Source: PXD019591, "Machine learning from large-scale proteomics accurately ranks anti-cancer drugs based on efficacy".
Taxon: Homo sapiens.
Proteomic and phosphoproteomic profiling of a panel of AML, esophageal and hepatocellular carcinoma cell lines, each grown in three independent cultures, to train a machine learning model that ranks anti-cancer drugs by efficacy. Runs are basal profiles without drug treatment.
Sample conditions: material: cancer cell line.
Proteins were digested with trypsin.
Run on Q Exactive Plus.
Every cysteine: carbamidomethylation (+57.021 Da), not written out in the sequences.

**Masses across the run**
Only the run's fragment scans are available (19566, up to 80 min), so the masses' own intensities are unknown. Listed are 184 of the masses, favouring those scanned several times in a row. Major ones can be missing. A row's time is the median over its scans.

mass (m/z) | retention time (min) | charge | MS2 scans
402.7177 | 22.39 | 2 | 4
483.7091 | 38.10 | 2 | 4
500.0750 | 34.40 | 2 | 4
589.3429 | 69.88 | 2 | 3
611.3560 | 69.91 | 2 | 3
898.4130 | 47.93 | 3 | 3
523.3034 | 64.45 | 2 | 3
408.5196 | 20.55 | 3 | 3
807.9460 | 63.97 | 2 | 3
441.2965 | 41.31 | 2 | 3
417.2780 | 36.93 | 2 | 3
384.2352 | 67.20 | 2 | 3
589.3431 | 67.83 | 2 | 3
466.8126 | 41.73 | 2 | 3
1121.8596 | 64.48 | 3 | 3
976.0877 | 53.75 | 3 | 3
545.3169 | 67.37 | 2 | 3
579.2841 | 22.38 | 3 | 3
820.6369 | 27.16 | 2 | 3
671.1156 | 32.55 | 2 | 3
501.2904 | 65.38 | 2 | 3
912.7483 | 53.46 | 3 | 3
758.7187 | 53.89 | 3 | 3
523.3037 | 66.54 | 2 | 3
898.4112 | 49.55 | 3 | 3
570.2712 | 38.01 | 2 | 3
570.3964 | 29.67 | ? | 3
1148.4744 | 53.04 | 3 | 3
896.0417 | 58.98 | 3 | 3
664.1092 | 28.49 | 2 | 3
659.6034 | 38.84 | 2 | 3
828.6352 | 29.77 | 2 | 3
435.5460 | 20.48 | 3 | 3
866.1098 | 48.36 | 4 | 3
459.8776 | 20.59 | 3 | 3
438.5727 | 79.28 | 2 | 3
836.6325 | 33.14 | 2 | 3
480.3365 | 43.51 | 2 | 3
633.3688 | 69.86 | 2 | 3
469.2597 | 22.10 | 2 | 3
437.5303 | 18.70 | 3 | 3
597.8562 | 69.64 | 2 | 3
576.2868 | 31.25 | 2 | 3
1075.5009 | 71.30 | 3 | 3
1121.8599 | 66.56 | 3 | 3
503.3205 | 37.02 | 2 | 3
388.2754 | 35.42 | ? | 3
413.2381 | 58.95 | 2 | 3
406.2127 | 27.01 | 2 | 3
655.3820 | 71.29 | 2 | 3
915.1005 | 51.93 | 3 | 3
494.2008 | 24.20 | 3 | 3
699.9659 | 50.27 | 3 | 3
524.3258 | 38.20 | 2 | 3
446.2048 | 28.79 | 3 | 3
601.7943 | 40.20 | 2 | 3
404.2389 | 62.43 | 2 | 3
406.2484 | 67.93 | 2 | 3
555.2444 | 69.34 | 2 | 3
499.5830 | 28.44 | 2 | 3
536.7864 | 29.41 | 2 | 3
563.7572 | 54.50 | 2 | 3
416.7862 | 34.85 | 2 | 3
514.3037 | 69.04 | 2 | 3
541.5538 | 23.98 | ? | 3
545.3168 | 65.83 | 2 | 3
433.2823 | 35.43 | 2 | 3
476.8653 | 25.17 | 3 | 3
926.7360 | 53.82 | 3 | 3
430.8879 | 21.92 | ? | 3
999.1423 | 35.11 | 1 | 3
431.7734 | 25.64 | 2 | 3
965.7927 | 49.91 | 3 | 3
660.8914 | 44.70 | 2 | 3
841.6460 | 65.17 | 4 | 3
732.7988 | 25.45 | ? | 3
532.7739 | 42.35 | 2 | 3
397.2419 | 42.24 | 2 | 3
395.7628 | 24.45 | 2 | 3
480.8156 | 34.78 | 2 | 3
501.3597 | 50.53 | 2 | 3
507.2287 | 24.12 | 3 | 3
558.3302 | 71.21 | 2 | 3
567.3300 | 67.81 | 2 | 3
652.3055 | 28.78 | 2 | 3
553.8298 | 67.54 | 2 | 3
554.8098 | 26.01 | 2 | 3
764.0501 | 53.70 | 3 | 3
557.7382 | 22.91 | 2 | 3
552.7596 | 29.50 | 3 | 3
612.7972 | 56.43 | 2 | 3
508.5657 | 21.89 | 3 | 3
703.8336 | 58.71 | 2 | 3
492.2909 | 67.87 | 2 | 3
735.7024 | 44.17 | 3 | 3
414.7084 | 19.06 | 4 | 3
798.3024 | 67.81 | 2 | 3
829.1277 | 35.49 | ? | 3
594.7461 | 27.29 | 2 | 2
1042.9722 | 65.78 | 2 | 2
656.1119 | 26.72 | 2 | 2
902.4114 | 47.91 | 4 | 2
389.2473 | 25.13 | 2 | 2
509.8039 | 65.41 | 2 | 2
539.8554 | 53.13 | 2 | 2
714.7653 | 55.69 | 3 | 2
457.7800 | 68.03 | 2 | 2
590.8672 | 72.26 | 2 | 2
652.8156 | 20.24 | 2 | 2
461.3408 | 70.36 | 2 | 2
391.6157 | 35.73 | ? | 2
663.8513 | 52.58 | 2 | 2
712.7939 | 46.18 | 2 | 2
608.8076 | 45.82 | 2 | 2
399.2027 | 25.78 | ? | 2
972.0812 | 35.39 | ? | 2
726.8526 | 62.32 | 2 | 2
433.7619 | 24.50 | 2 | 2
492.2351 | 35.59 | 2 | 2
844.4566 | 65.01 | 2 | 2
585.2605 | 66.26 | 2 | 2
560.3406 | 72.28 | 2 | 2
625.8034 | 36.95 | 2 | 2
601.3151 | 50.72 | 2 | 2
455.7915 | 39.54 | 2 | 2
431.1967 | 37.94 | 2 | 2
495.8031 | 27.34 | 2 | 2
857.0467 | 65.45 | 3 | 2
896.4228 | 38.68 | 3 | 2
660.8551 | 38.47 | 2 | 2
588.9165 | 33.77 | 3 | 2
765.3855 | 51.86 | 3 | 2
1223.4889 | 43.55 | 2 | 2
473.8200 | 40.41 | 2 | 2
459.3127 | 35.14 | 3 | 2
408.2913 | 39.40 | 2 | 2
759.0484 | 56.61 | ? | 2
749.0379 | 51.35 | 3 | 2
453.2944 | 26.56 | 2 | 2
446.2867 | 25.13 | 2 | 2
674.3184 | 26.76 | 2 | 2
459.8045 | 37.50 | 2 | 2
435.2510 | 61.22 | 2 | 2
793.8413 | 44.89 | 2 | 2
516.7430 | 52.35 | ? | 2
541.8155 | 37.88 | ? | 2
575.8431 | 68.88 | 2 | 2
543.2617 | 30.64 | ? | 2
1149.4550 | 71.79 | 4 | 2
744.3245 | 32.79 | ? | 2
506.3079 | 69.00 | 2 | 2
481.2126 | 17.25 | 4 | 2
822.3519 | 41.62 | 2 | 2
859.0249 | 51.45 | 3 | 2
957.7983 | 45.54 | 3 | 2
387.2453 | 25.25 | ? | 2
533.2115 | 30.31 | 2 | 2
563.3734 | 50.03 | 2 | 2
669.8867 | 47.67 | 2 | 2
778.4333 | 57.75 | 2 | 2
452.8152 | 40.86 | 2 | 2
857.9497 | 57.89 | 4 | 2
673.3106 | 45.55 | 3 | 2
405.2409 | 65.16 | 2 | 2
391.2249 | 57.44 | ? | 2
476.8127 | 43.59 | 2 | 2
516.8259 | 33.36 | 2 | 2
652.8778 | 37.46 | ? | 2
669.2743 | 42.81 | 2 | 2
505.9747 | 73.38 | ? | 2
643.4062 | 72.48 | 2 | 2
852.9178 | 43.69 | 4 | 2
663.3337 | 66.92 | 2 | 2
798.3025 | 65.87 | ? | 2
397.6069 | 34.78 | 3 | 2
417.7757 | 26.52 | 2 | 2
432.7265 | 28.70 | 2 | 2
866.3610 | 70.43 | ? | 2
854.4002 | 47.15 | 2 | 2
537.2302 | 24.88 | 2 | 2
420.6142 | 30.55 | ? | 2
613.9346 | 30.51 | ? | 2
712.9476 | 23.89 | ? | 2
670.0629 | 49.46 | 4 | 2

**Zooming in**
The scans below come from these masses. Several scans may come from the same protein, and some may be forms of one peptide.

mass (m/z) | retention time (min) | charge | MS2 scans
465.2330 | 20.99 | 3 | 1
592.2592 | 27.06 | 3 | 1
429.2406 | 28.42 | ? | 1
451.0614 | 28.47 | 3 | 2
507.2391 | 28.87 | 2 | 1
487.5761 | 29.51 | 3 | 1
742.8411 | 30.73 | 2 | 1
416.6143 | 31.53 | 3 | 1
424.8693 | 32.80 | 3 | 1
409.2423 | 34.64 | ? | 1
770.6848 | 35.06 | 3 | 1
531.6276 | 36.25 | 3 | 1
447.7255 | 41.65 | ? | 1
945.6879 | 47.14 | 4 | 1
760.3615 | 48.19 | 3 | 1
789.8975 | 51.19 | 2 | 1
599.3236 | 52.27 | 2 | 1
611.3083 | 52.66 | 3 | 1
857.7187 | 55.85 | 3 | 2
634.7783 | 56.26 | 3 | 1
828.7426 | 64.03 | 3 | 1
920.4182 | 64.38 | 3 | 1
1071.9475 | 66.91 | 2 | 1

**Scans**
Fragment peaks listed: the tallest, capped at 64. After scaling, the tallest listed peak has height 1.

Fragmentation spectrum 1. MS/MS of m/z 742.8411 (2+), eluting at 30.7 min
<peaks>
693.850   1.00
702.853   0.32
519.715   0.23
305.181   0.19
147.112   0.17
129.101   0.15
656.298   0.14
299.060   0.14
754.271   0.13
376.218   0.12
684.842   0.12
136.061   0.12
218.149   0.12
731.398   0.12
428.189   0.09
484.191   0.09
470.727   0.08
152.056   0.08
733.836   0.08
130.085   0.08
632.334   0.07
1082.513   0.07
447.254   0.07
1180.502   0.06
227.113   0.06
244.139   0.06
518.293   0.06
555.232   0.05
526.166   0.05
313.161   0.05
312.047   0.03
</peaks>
Matched peaks: y(1) (147.112) | y(2) (218.149) | y(3) (305.181) | y(4) (376.218) | y(5) (447.254) | y(6) (518.293) | y(7) (632.334) | y(8) (731.398) | b(2) (244.139) | b(4) (526.166) | b(6) (754.271) | b(8)^2+ (484.191) | b(9)^2+ (519.715) | b(10)^2+ (555.232) | b(11) (1180.502) | y(1)-H2O (129.101) | y(1)-NH3 (130.085) | b(2)-NH3 (227.113) | b(3)-H3PO4 (313.161) | b(4)-H3PO4 (428.189) | b(6)-H3PO4 (656.298) | b(9)-H3PO4^2+ (470.727) | b(11)-H3PO4 (1082.513) | parent-H3PO4^2+ (693.850) | parent-H2O^2+ (733.836)
Possible peptides:
- SRS(+79.97)DIDVNAAASAK - probable, 95%
Protein: CLIP-associating protein 1 (CLASP1, Q7Z460)

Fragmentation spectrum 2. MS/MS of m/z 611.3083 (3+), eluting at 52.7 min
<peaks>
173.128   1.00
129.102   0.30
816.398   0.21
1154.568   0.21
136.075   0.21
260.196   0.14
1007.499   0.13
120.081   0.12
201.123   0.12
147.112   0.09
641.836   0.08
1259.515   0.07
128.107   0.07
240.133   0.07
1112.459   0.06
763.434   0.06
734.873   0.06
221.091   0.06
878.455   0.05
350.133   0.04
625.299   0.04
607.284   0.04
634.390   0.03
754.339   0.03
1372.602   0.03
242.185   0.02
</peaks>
Matched peaks: y(1) (147.112) | y(2) (260.196) | y(5) (634.390) | y(6) (763.434) | y(7) (878.455) | y(8) (1007.499) | y(9) (1154.568) | y(10)^2+ (641.836) | y(12)^2+ (734.873) | y(13)^2+ (816.398) | b(2) (201.123) | y(1)-H2O (129.102) | y(2)-H2O (242.185) | a(2) (173.128) | int. YG (221.091) | int. YGE (350.133) | imm F (120.081) | imm Y (136.075)
Possible peptides:
- SIYGEKFEDENFILK - secure, 99%
Protein: Peptidyl-prolyl cis-trans isomerase A (PPIA, P62937)

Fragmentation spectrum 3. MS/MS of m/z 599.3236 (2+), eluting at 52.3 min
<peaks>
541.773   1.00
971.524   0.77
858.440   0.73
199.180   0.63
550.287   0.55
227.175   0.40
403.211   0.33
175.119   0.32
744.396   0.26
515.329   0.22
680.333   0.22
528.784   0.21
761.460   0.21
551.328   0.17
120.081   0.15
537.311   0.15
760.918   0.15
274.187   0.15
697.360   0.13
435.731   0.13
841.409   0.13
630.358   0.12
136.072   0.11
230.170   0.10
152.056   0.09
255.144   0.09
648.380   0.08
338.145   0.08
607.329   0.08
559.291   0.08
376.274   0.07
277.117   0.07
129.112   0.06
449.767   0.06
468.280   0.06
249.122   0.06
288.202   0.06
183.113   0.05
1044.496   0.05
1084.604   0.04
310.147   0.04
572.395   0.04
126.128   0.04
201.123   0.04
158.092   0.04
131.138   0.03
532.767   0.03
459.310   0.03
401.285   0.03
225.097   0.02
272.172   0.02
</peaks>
Matched peaks: nothing assigned
Possible peptides: no peptide assigned

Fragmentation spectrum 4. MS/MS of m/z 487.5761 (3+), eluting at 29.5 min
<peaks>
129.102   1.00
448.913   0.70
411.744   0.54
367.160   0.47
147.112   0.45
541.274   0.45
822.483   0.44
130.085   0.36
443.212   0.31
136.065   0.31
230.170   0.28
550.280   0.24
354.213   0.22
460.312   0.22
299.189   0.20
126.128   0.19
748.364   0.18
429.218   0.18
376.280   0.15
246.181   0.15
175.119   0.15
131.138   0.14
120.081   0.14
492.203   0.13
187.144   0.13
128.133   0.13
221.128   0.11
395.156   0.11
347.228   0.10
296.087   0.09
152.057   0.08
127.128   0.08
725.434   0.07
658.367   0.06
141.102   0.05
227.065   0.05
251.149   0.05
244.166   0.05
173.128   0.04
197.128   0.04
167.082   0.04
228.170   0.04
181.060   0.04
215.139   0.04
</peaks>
Matched peaks: y(1) (147.112) | y(2) (246.181) | y(3) (347.228) | y(4) (460.312) | y(5)^2+ (299.189) | y(7) (725.434) | y(8) (822.483) | y(8)^2+ (411.744) | y(1)-H2O (129.102) | y(1)-NH3 (130.085) | y(2)-H2O (228.170) | y(7)-H2O^2+ (354.213) | b(2)-H2O (227.065) | b(9)-H2O^2+ (492.203)
Possible peptides:
- EDS(+79.97)VKPGAHLTVK - secure, 99%
Protein: Heterogeneous nuclear ribonucleoprotein A3 (HNRNPA3, P51991)

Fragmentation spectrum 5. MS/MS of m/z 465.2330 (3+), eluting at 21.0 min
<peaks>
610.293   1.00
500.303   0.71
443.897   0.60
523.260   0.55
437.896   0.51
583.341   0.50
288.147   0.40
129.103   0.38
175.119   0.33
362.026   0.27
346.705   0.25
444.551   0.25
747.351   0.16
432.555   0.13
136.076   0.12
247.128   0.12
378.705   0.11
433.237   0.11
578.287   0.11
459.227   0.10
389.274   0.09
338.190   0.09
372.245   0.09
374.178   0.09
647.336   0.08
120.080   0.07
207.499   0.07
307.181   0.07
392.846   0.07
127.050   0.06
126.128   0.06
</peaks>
Matched peaks: y(1) (175.119) | y(6) (647.336) | b(6) (747.351) | parent-H2O^3+ (459.227)
Possible peptides:
- S(+79.97)PQQLLLQGSSR - uncertain, 40%
Protein: Protein unc-13 homolog B (UNC13B, O14795), if the peptide is right

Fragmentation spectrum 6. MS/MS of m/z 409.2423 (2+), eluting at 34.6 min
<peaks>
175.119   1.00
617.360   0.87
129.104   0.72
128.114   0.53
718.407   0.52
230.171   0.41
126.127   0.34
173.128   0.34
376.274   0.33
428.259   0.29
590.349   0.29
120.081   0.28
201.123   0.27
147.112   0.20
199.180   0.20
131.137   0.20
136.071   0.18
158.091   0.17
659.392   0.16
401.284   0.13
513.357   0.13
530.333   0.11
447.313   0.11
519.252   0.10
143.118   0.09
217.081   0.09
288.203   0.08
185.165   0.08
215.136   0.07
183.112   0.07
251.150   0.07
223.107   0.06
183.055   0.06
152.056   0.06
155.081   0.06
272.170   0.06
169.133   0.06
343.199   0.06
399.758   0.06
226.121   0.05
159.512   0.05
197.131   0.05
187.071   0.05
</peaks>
Matched peaks: y(1) (175.119) | y(2) (288.203) | y(3) (401.284) | y(4) (530.333) | y(5) (617.360) | y(6) (718.407) | b(2) (201.123) | y(1)-NH3 (158.091) | b(2)-H2O (183.112) | a(2) (173.128)
Possible peptides:
- VTSELLR - secure, 99%
Protein: Xaa-Pro aminopeptidase 1 (XPNPEP1, Q9NQW7) (or a close relative)

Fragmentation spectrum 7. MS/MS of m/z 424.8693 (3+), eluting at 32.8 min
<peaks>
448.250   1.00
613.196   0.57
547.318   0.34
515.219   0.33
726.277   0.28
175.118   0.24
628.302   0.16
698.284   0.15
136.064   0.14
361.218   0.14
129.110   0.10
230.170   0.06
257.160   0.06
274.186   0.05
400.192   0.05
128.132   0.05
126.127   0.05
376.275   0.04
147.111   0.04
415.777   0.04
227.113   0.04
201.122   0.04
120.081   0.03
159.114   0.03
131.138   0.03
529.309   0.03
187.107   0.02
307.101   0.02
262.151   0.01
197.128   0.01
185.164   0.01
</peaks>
Matched peaks: y(1) (175.118) | y(2) (274.186) | y(3) (361.218) | y(4) (448.250) | y(5) (547.318) | b(5) (613.196) | b(5)^2+ (307.101) | b(6) (726.277) | y(2)-NH3 (257.160) | y(5)-H2O (529.309) | b(2)-NH3 (227.113) | b(4)-H3PO4 (400.192) | b(5)-H3PO4 (515.219) | b(6)-H3PO4 (628.302) | a(6) (698.284) | int. VS-CO (159.114) | int. VS (187.107)
Possible peptides:
- SRS(+79.97)SDIVSSVR - uncertain, 55%
- SRSS(+79.97)DIVSSVR - outside chance, 30%
- S(+79.97)RSSDIVSSVR - outside chance, 10%
These differ only in where the modification sits.
Protein: GTPase-activating protein and VPS9 domain-containing protein 1 (GAPVD1, Q14C86)

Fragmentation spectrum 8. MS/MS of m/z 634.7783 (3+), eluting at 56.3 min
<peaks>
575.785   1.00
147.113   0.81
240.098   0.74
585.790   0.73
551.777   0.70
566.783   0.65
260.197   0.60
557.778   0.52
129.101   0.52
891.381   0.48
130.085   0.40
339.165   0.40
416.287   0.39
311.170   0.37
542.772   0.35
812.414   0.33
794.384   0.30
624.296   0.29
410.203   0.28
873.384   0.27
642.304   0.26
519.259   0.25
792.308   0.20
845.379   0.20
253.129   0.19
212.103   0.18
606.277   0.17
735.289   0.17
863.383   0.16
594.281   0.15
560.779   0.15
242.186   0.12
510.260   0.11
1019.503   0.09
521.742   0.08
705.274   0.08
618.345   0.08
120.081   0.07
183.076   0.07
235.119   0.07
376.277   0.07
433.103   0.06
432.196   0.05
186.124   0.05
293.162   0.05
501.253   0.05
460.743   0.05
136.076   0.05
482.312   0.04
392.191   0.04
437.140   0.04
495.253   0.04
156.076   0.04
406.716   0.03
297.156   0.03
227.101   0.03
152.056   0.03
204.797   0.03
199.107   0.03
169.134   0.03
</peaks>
Matched peaks: nothing assigned
Possible peptides: unidentified

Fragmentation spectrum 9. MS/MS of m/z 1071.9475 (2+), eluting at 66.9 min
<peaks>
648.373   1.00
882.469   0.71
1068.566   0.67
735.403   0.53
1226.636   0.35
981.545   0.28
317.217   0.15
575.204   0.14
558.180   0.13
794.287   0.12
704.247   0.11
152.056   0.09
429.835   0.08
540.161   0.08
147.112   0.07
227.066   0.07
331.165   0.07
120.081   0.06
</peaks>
Matched peaks: y(1) (147.112) | y(3) (317.217) | y(6) (648.373) | y(7) (735.403) | y(8) (882.469) | y(9) (981.545) | y(10) (1068.566) | y(12) (1226.636) | b(5)-H3PO4 (575.204) | b(6)-H3PO4 (704.247) | imm F (120.081)
Possible peptides:
- FDS(+79.97)NEEDSASVFSPSFGLK - secure, 99%
Protein: DNA topoisomerase 2-beta (TOP2B, Q02880)

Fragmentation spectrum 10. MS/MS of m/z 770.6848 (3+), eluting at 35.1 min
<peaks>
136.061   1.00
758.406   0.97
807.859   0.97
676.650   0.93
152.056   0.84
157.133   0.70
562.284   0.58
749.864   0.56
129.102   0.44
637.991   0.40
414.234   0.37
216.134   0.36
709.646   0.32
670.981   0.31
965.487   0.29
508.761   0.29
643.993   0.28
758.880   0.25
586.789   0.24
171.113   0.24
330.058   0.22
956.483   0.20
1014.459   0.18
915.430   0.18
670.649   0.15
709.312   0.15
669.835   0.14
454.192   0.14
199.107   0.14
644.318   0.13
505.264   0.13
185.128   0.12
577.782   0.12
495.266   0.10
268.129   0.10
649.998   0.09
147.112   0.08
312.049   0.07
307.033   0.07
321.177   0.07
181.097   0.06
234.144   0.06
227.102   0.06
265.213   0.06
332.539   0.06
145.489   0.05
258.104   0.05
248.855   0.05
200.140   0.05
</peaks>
Matched peaks: y(1) (147.112) | y(2) (234.144) | y(3) (321.177) | y(5) (505.264) | y(6) (562.284) | y(8) (758.406) | y(20)^3+ (709.312) | b(2) (185.128) | y(1)-H2O (129.102) | y(2)-H2O (216.134) | y(7)-NH3 (644.318) | y(9)-H2O^2+ (454.192) | y(16)-H3PO4^2+ (807.859) | y(18)-H3PO4^2+ (915.430) | a(2) (157.133) | int. PTSK (414.234) | y(20)^3+ isotope (709.646)
Possible peptides:
- ALPTSKPEGSLHS(+79.97)S(+79.97)PVGPSSSK - favoured, 65%
- ALPTSKPEGS(+79.97)LHSS(+79.97)PVGPSSSK - outside chance, 15%
- ALPTSKPEGS(+79.97)LHS(+79.97)SPVGPSSSK - outside chance, 5%
These differ only in where the modification sits.
Protein: Zinc finger CCCH domain-containing protein 4 (ZC3H4, Q9UPT8)

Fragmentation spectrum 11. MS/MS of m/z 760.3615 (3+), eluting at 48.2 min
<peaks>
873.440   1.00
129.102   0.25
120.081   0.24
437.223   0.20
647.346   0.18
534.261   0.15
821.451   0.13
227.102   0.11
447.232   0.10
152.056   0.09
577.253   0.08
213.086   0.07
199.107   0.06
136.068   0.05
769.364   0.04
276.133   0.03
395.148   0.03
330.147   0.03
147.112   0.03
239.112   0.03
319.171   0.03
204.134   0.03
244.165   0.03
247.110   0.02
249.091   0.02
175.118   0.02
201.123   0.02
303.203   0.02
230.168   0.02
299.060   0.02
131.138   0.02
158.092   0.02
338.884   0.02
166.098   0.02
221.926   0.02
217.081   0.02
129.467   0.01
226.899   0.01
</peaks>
Matched peaks: y(1) (175.118) | y(3) (319.171) | y(5) (447.232) | y(6) (534.261) | y(7) (647.346) | y(9) (873.440) | y(9)^2+ (437.223) | y(1)-NH3 (158.092) | b(9)-H3PO4 (821.451) | a(2) (129.102) | int. PE-CO (199.107) | int. LS (201.123) | int. DP (213.086) | int. PE (227.102) | int. FQ (276.133) | imm F (120.081)
Possible peptides:
- VGVKPVGS(+79.97)DPDFQPELSGAGSR - probable, 90%
Protein: Thioredoxin-like protein 1 (TXNL1, O43396)

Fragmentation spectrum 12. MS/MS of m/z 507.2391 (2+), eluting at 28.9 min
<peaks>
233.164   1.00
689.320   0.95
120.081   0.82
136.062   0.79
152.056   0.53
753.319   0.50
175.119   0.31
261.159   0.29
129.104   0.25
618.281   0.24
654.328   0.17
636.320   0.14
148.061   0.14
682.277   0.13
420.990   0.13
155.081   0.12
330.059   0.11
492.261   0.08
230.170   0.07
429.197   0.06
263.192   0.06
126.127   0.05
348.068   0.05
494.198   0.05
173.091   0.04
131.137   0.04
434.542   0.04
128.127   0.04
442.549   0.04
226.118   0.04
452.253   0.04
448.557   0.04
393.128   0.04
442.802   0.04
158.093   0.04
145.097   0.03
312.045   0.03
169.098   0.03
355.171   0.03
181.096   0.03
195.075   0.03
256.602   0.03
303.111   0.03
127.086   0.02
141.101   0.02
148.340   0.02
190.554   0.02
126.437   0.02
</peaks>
Matched peaks: y(1) (175.119) | y(4) (494.198) | y(6) (682.277) | y(7) (753.319) | b(2) (261.159) | y(1)-NH3 (158.093) | y(6)-CH4SO (618.281) | y(7)-CH4SO (689.320) | a(2) (233.164) | imm F (120.081)
Possible peptides:
- FIASTGM(+15.99)DR - uncertain, 55%
Protein: Pre-mRNA-processing factor 19 (PRPF19, Q9UMS4), if the peptide is right

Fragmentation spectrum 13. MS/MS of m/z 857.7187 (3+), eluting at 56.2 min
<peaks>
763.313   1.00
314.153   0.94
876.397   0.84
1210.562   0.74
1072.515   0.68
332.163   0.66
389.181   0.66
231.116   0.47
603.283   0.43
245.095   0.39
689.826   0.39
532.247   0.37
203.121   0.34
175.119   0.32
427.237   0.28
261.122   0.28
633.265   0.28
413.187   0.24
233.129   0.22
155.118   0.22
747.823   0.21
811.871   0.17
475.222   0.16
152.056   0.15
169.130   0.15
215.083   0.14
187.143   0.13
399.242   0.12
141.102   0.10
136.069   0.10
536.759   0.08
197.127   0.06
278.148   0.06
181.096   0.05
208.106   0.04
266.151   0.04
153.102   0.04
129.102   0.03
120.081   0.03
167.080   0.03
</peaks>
Matched peaks: y(1) (175.119) | y(4) (475.222) | y(5) (532.247) | y(6) (603.283) | y(7) (763.313) | y(8) (876.397) | y(10) (1072.515) | y(10)^2+ (536.759) | y(14)^2+ (747.823) | b(2) (231.116) | b(3) (332.163) | b(3)-H2O (314.153) | b(4)-H2O (427.237) | a(2) (203.121) | int. PV (197.127) | int. PY-CO (233.129) | int. PM(+15.99) (245.095) | int. PY (261.122) | int. PYQ (389.181) | int. PM(+15.99)PA (413.187) | int. PYQPM(+15.99) (633.265)
Possible peptides:
- VMTIPYQPM(+15.99)PASS(+79.97)PVICAGGQDR - favoured, 70%
- VMTIPYQPM(+15.99)PAS(+79.97)SPVICAGGQDR - outside chance, 20%
These differ only in where the modification sits.
Protein: Poly(rC)-binding protein 1 (PCBP1, Q15365)

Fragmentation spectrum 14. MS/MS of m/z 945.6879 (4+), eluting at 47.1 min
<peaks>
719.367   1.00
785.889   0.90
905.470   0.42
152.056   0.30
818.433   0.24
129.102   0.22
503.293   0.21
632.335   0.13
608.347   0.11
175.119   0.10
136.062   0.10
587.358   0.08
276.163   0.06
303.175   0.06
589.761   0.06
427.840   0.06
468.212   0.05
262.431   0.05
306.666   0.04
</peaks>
Matched peaks: y(1) (175.119) | y(2) (303.175) | y(4) (503.293) | y(5) (632.335) | y(6) (719.367) | y(7) (818.433) | y(8) (905.470)
Possible peptides:
- KT(+79.97)QQLHPVLQKPSVFGNDSDDDDETSVSESLQR - outside chance, 20%
- KTQQLHPVLQKPS(+79.97)VFGNDSDDDDETSVSESLQR - outside chance, 15%
- KTQQLHPVLQKPSVFGNDS(+79.97)DDDDETSVSESLQR - outside chance, 15%
These differ only in where the modification sits.
Protein: Nuclear speckle splicing regulatory protein 1 (NSRP1, Q9H0G5), if the peptide is right

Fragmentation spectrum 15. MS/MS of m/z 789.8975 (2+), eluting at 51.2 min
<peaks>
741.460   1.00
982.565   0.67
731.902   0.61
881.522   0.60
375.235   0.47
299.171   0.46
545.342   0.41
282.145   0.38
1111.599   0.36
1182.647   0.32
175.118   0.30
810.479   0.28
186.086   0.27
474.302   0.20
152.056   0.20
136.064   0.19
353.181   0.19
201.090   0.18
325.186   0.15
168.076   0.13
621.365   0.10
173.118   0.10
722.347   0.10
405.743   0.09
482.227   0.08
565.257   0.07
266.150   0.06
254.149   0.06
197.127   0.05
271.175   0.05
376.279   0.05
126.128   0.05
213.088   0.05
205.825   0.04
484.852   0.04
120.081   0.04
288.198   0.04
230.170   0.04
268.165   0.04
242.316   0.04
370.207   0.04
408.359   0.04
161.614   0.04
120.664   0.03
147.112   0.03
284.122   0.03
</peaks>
Matched peaks: y(1) (175.118) | y(2) (288.198) | y(3) (375.235) | y(4) (474.302) | y(5) (545.342) | y(7) (741.460) | b(2) (186.086) | b(3) (299.171) | b(4) (370.207) | y(8)-H3PO4 (810.479) | y(8)-H3PO4^2+ (405.743) | y(9)-H3PO4 (881.522) | y(10)-H3PO4 (982.565) | y(11)-H3PO4 (1111.599) | y(12)-H3PO4 (1182.647) | b(2)-H2O (168.076) | b(3)-NH3 (282.145) | b(4)-NH3 (353.181) | b(5)-NH3 (482.227) | a(3) (271.175) | int. PV (197.127) | int. PVA (268.165)
Possible peptides:
- QGLAETAS(+79.97)PVAVSLR - secure, 99%
Protein: Pericentriolar material 1 protein (PCM1, Q15154)

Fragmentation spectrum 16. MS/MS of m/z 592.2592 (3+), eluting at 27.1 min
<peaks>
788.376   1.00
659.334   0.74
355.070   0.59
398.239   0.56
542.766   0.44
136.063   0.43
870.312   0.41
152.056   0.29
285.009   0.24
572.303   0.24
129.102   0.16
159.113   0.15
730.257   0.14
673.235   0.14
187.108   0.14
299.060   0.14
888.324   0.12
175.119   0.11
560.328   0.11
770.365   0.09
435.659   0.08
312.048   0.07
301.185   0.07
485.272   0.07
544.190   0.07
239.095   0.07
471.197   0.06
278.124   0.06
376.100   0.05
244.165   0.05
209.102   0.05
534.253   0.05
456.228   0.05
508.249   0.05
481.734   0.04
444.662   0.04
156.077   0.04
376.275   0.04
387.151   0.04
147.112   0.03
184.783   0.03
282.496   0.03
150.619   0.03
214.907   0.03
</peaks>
Matched peaks: y(1) (147.112) | y(2) (244.165) | y(3) (301.185) | y(4) (398.239) | y(5) (485.272) | y(6) (572.303) | y(7) (659.334) | y(8) (788.376) | b(2) (209.102) | b(3) (376.100) | b(5) (544.190) | b(6) (673.235) | b(7) (730.257) | b(9) (888.324) | b(9)^2+ (444.662) | y(1)-H2O (129.102) | y(8)-H2O (770.365) | y(12)-H2O^2+ (542.766) | b(3)-H3PO4 (278.124) | b(9)-H2O (870.312) | b(9)-H2O^2+ (435.659) | int. SV-CO (159.113) | int. SV (187.108)
Possible peptides:
- AHS(+79.97)PAEGASVESSSPGPK - secure, 99%
Protein: Folliculin (FLCN, Q8NFG4)

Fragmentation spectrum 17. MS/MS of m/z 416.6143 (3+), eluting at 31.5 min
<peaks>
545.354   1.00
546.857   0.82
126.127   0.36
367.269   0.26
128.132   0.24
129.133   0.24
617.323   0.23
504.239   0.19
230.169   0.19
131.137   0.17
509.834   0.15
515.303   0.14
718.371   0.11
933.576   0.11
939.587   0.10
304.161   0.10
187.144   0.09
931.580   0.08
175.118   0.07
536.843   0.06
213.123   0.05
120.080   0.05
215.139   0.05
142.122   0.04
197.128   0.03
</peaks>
Matched peaks: nothing assigned
Possible peptides: not identified

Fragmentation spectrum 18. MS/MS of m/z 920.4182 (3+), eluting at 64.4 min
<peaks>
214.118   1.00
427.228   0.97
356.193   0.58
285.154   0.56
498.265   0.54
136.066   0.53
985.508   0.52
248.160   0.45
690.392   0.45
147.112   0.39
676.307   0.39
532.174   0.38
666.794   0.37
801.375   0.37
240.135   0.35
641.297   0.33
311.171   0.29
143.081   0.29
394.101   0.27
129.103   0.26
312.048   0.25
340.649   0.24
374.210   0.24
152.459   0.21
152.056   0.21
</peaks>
Matched peaks: y(1) (147.112) | y(2) (248.160) | y(11)^2+ (641.297) | b(2) (143.081) | b(3) (214.118) | b(4) (285.154) | b(5) (356.193) | b(6) (427.228) | b(7) (498.265) | b(12) (985.508) | y(1)-H2O (129.103) | int. AAP (240.135) | int. PES(+79.97) (394.101)
Possible peptides:
- AAAAAAAATMALAAPSS(+79.97)PTPES(+79.97)PTMLTK - outside chance, 35%
- AAAAAAAATMALAAPS(+79.97)SPTPES(+79.97)PTMLTK - outside chance, 15%
- AAAAAAAATMALAAPSS(+79.97)PT(+79.97)PESPTMLTK - outside chance, 10%
- AAAAAAAATMALAAPSSPT(+79.97)PES(+79.97)PTMLTK - outside chance, 10%
These differ only in where the modification sits.
Protein: Inner centromere protein (INCENP, Q9NQS7), if the peptide is right

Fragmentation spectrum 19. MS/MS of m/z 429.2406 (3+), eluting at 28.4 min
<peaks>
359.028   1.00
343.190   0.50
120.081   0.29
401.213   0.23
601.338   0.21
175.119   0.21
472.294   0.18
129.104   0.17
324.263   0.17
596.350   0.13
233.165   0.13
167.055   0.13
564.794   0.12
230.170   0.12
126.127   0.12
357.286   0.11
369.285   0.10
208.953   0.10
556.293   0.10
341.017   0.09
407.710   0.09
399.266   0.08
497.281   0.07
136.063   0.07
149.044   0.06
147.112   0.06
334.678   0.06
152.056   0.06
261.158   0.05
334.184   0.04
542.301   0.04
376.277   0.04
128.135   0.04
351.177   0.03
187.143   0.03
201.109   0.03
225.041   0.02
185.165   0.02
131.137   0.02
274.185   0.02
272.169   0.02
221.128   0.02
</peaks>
Matched peaks: y(1) (175.119) | y(2) (272.169) | y(5)^2+ (343.190) | y(6)^2+ (407.710) | b(4) (472.294) | b(5) (601.338) | b(9)^2+ (556.293) | y(5)-NH3^2+ (334.678)
Possible peptides:
- VMLKEIYHPR - outside chance, 35%
Protein: Probable G-protein coupled receptor 32 (GPR32, O75388), if the peptide is right

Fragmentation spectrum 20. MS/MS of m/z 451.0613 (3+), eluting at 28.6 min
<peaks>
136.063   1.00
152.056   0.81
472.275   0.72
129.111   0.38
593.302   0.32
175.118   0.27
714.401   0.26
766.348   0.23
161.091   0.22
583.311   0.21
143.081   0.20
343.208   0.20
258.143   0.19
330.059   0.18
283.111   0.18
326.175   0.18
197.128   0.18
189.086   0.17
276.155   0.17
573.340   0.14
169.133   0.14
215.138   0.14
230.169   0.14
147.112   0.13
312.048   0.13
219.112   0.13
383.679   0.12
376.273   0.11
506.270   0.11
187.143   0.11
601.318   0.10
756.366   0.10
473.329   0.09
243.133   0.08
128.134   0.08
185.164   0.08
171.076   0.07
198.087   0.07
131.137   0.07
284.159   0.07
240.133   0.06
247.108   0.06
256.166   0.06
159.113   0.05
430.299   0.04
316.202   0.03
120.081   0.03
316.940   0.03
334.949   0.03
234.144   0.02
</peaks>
Matched peaks: nothing assigned
Possible peptides: none found

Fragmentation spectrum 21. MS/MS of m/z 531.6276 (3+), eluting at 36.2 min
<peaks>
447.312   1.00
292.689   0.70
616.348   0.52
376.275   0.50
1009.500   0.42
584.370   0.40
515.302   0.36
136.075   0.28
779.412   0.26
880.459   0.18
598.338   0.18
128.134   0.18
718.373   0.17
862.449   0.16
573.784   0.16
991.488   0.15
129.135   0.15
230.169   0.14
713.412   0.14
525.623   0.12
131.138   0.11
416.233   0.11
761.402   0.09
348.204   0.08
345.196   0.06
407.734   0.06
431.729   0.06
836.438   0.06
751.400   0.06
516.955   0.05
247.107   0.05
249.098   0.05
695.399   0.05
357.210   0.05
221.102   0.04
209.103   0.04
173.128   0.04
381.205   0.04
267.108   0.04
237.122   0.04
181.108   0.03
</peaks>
Matched peaks: nothing assigned
Possible peptides: no confident match

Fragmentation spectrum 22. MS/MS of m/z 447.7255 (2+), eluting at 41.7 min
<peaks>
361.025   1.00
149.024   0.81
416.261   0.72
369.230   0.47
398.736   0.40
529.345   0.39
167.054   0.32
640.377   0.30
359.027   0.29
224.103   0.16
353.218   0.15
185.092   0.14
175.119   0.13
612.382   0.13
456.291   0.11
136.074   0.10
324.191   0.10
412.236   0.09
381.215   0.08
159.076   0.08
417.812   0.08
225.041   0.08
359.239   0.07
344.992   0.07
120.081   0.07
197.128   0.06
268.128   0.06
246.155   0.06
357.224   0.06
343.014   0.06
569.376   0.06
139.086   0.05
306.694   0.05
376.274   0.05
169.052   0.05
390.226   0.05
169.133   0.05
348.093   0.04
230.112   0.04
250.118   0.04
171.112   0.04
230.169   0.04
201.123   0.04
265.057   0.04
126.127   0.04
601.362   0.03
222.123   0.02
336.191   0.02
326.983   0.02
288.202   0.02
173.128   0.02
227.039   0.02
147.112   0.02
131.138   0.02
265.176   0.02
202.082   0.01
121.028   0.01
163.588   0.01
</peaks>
Matched peaks: y(1) (175.119) | y(2) (246.155) | y(3) (359.239) | y(4) (416.261) | y(5) (529.345) | y(5)^2+ (265.176) | b(2) (185.092) | y(6)-H3PO4 (612.382) | y(6)-H3PO4^2+ (306.694) | b(3)-H3PO4 (268.128) | b(3)-H2O (348.093) | b(4)-H3PO4 (381.215) | parent-H3PO4^2+ (398.736)
Possible peptides:
- SPT(+79.97)LGIAR - probable, 90%
- S(+79.97)PTLGIAR - outside chance, 10%
These differ only in where the modification sits.
Protein: Cell division cycle-associated protein 3 (CDCA3, Q99618)

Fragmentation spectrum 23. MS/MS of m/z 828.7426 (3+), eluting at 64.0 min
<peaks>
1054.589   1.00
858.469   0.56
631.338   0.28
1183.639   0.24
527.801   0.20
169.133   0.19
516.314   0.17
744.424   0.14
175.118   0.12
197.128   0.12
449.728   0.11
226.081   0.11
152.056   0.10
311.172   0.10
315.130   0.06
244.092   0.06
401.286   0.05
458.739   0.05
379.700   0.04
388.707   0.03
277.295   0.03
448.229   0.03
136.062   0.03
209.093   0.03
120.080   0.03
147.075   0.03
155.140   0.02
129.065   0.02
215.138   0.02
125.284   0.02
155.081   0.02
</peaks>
Matched peaks: y(1) (175.118) | y(3) (401.286) | y(4) (516.314) | y(5) (631.338) | y(6) (744.424) | y(7) (858.469) | y(9) (1054.589) | y(9)^2+ (527.801) | y(10) (1183.639) | b(3)-H3PO4 (244.092) | b(4)-H3PO4 (315.130) | a(2) (147.075) | int. PV-CO (169.133) | int. PV (197.128) | int. TI (215.138) | int. PNV (311.172) | int. PNVH (448.229)
Possible peptides:
- SSS(+79.97)APNVHINTIEPVNIDDLIR - outside chance, 35%
- SS(+79.97)SAPNVHINTIEPVNIDDLIR - outside chance, 20%
- S(+79.97)SSAPNVHINTIEPVNIDDLIR - outside chance, 15%
- SSSAPNVHINT(+79.97)IEPVNIDDLIR - outside chance, 15%
These differ only in where the modification sits.
Protein: Serine/threonine-protein kinase B-raf (BRAF, P15056)

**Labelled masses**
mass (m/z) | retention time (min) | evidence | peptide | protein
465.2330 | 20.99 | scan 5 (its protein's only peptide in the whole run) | S(+79.97)PQQLLLQGSSR (only a guess) | UNC13B, if the peptide is right (rests on one peptide)
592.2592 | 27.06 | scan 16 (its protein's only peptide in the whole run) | AHS(+79.97)PAEGASVESSSPGPK | FLCN (rests on one peptide)
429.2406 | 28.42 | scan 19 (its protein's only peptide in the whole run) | VMLKEIYHPR (only a guess) | GPR32, if the peptide is right (rests on one peptide)
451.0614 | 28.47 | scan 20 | unknown | -
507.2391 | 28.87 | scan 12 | FIASTGM(+15.99)DR (uncertain) | PRPF19, if the peptide is right
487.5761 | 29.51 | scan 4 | EDS(+79.97)VKPGAHLTVK | HNRNPA3
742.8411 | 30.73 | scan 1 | SRS(+79.97)DIDVNAAASAK | CLASP1
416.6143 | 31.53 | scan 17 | unknown | -
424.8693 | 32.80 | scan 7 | SRS(+79.97)SDIVSSVR (site uncertain) | GAPVD1
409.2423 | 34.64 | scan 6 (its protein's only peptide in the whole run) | VTSELLR | XPNPEP1 (or a close relative) (rests on one peptide)
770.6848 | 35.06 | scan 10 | ALPTSKPEGSLHS(+79.97)S(+79.97)PVGPSSSK (site uncertain) | ZC3H4
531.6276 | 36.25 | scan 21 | unknown | -
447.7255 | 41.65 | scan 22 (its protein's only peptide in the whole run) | SPT(+79.97)LGIAR (site uncertain) | CDCA3 (rests on one peptide)
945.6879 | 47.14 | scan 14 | KT(+79.97)QQLHPVLQKPSVFGNDSDDDDETSVSESLQR (only a guess) | NSRP1, if the peptide is right
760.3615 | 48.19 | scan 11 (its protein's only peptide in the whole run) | VGVKPVGS(+79.97)DPDFQPELSGAGSR | TXNL1 (rests on one peptide)
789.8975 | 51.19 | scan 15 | QGLAETAS(+79.97)PVAVSLR | PCM1
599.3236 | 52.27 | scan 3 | unknown | -
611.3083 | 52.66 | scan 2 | SIYGEKFEDENFILK | PPIA
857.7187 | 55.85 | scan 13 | VMTIPYQPM(+15.99)PASS(+79.97)PVICAGGQDR (site uncertain) | PCBP1
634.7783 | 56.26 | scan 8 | unknown | -
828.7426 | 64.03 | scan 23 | SSS(+79.97)APNVHINTIEPVNIDDLIR (site uncertain) | BRAF
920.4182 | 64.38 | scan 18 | AAAAAAAATMALAAPSS(+79.97)PTPES(+79.97)PTMLTK (only a guess) | INCENP, if the peptide is right
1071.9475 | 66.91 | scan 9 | FDS(+79.97)NEEDSASVFSPSFGLK | TOP2B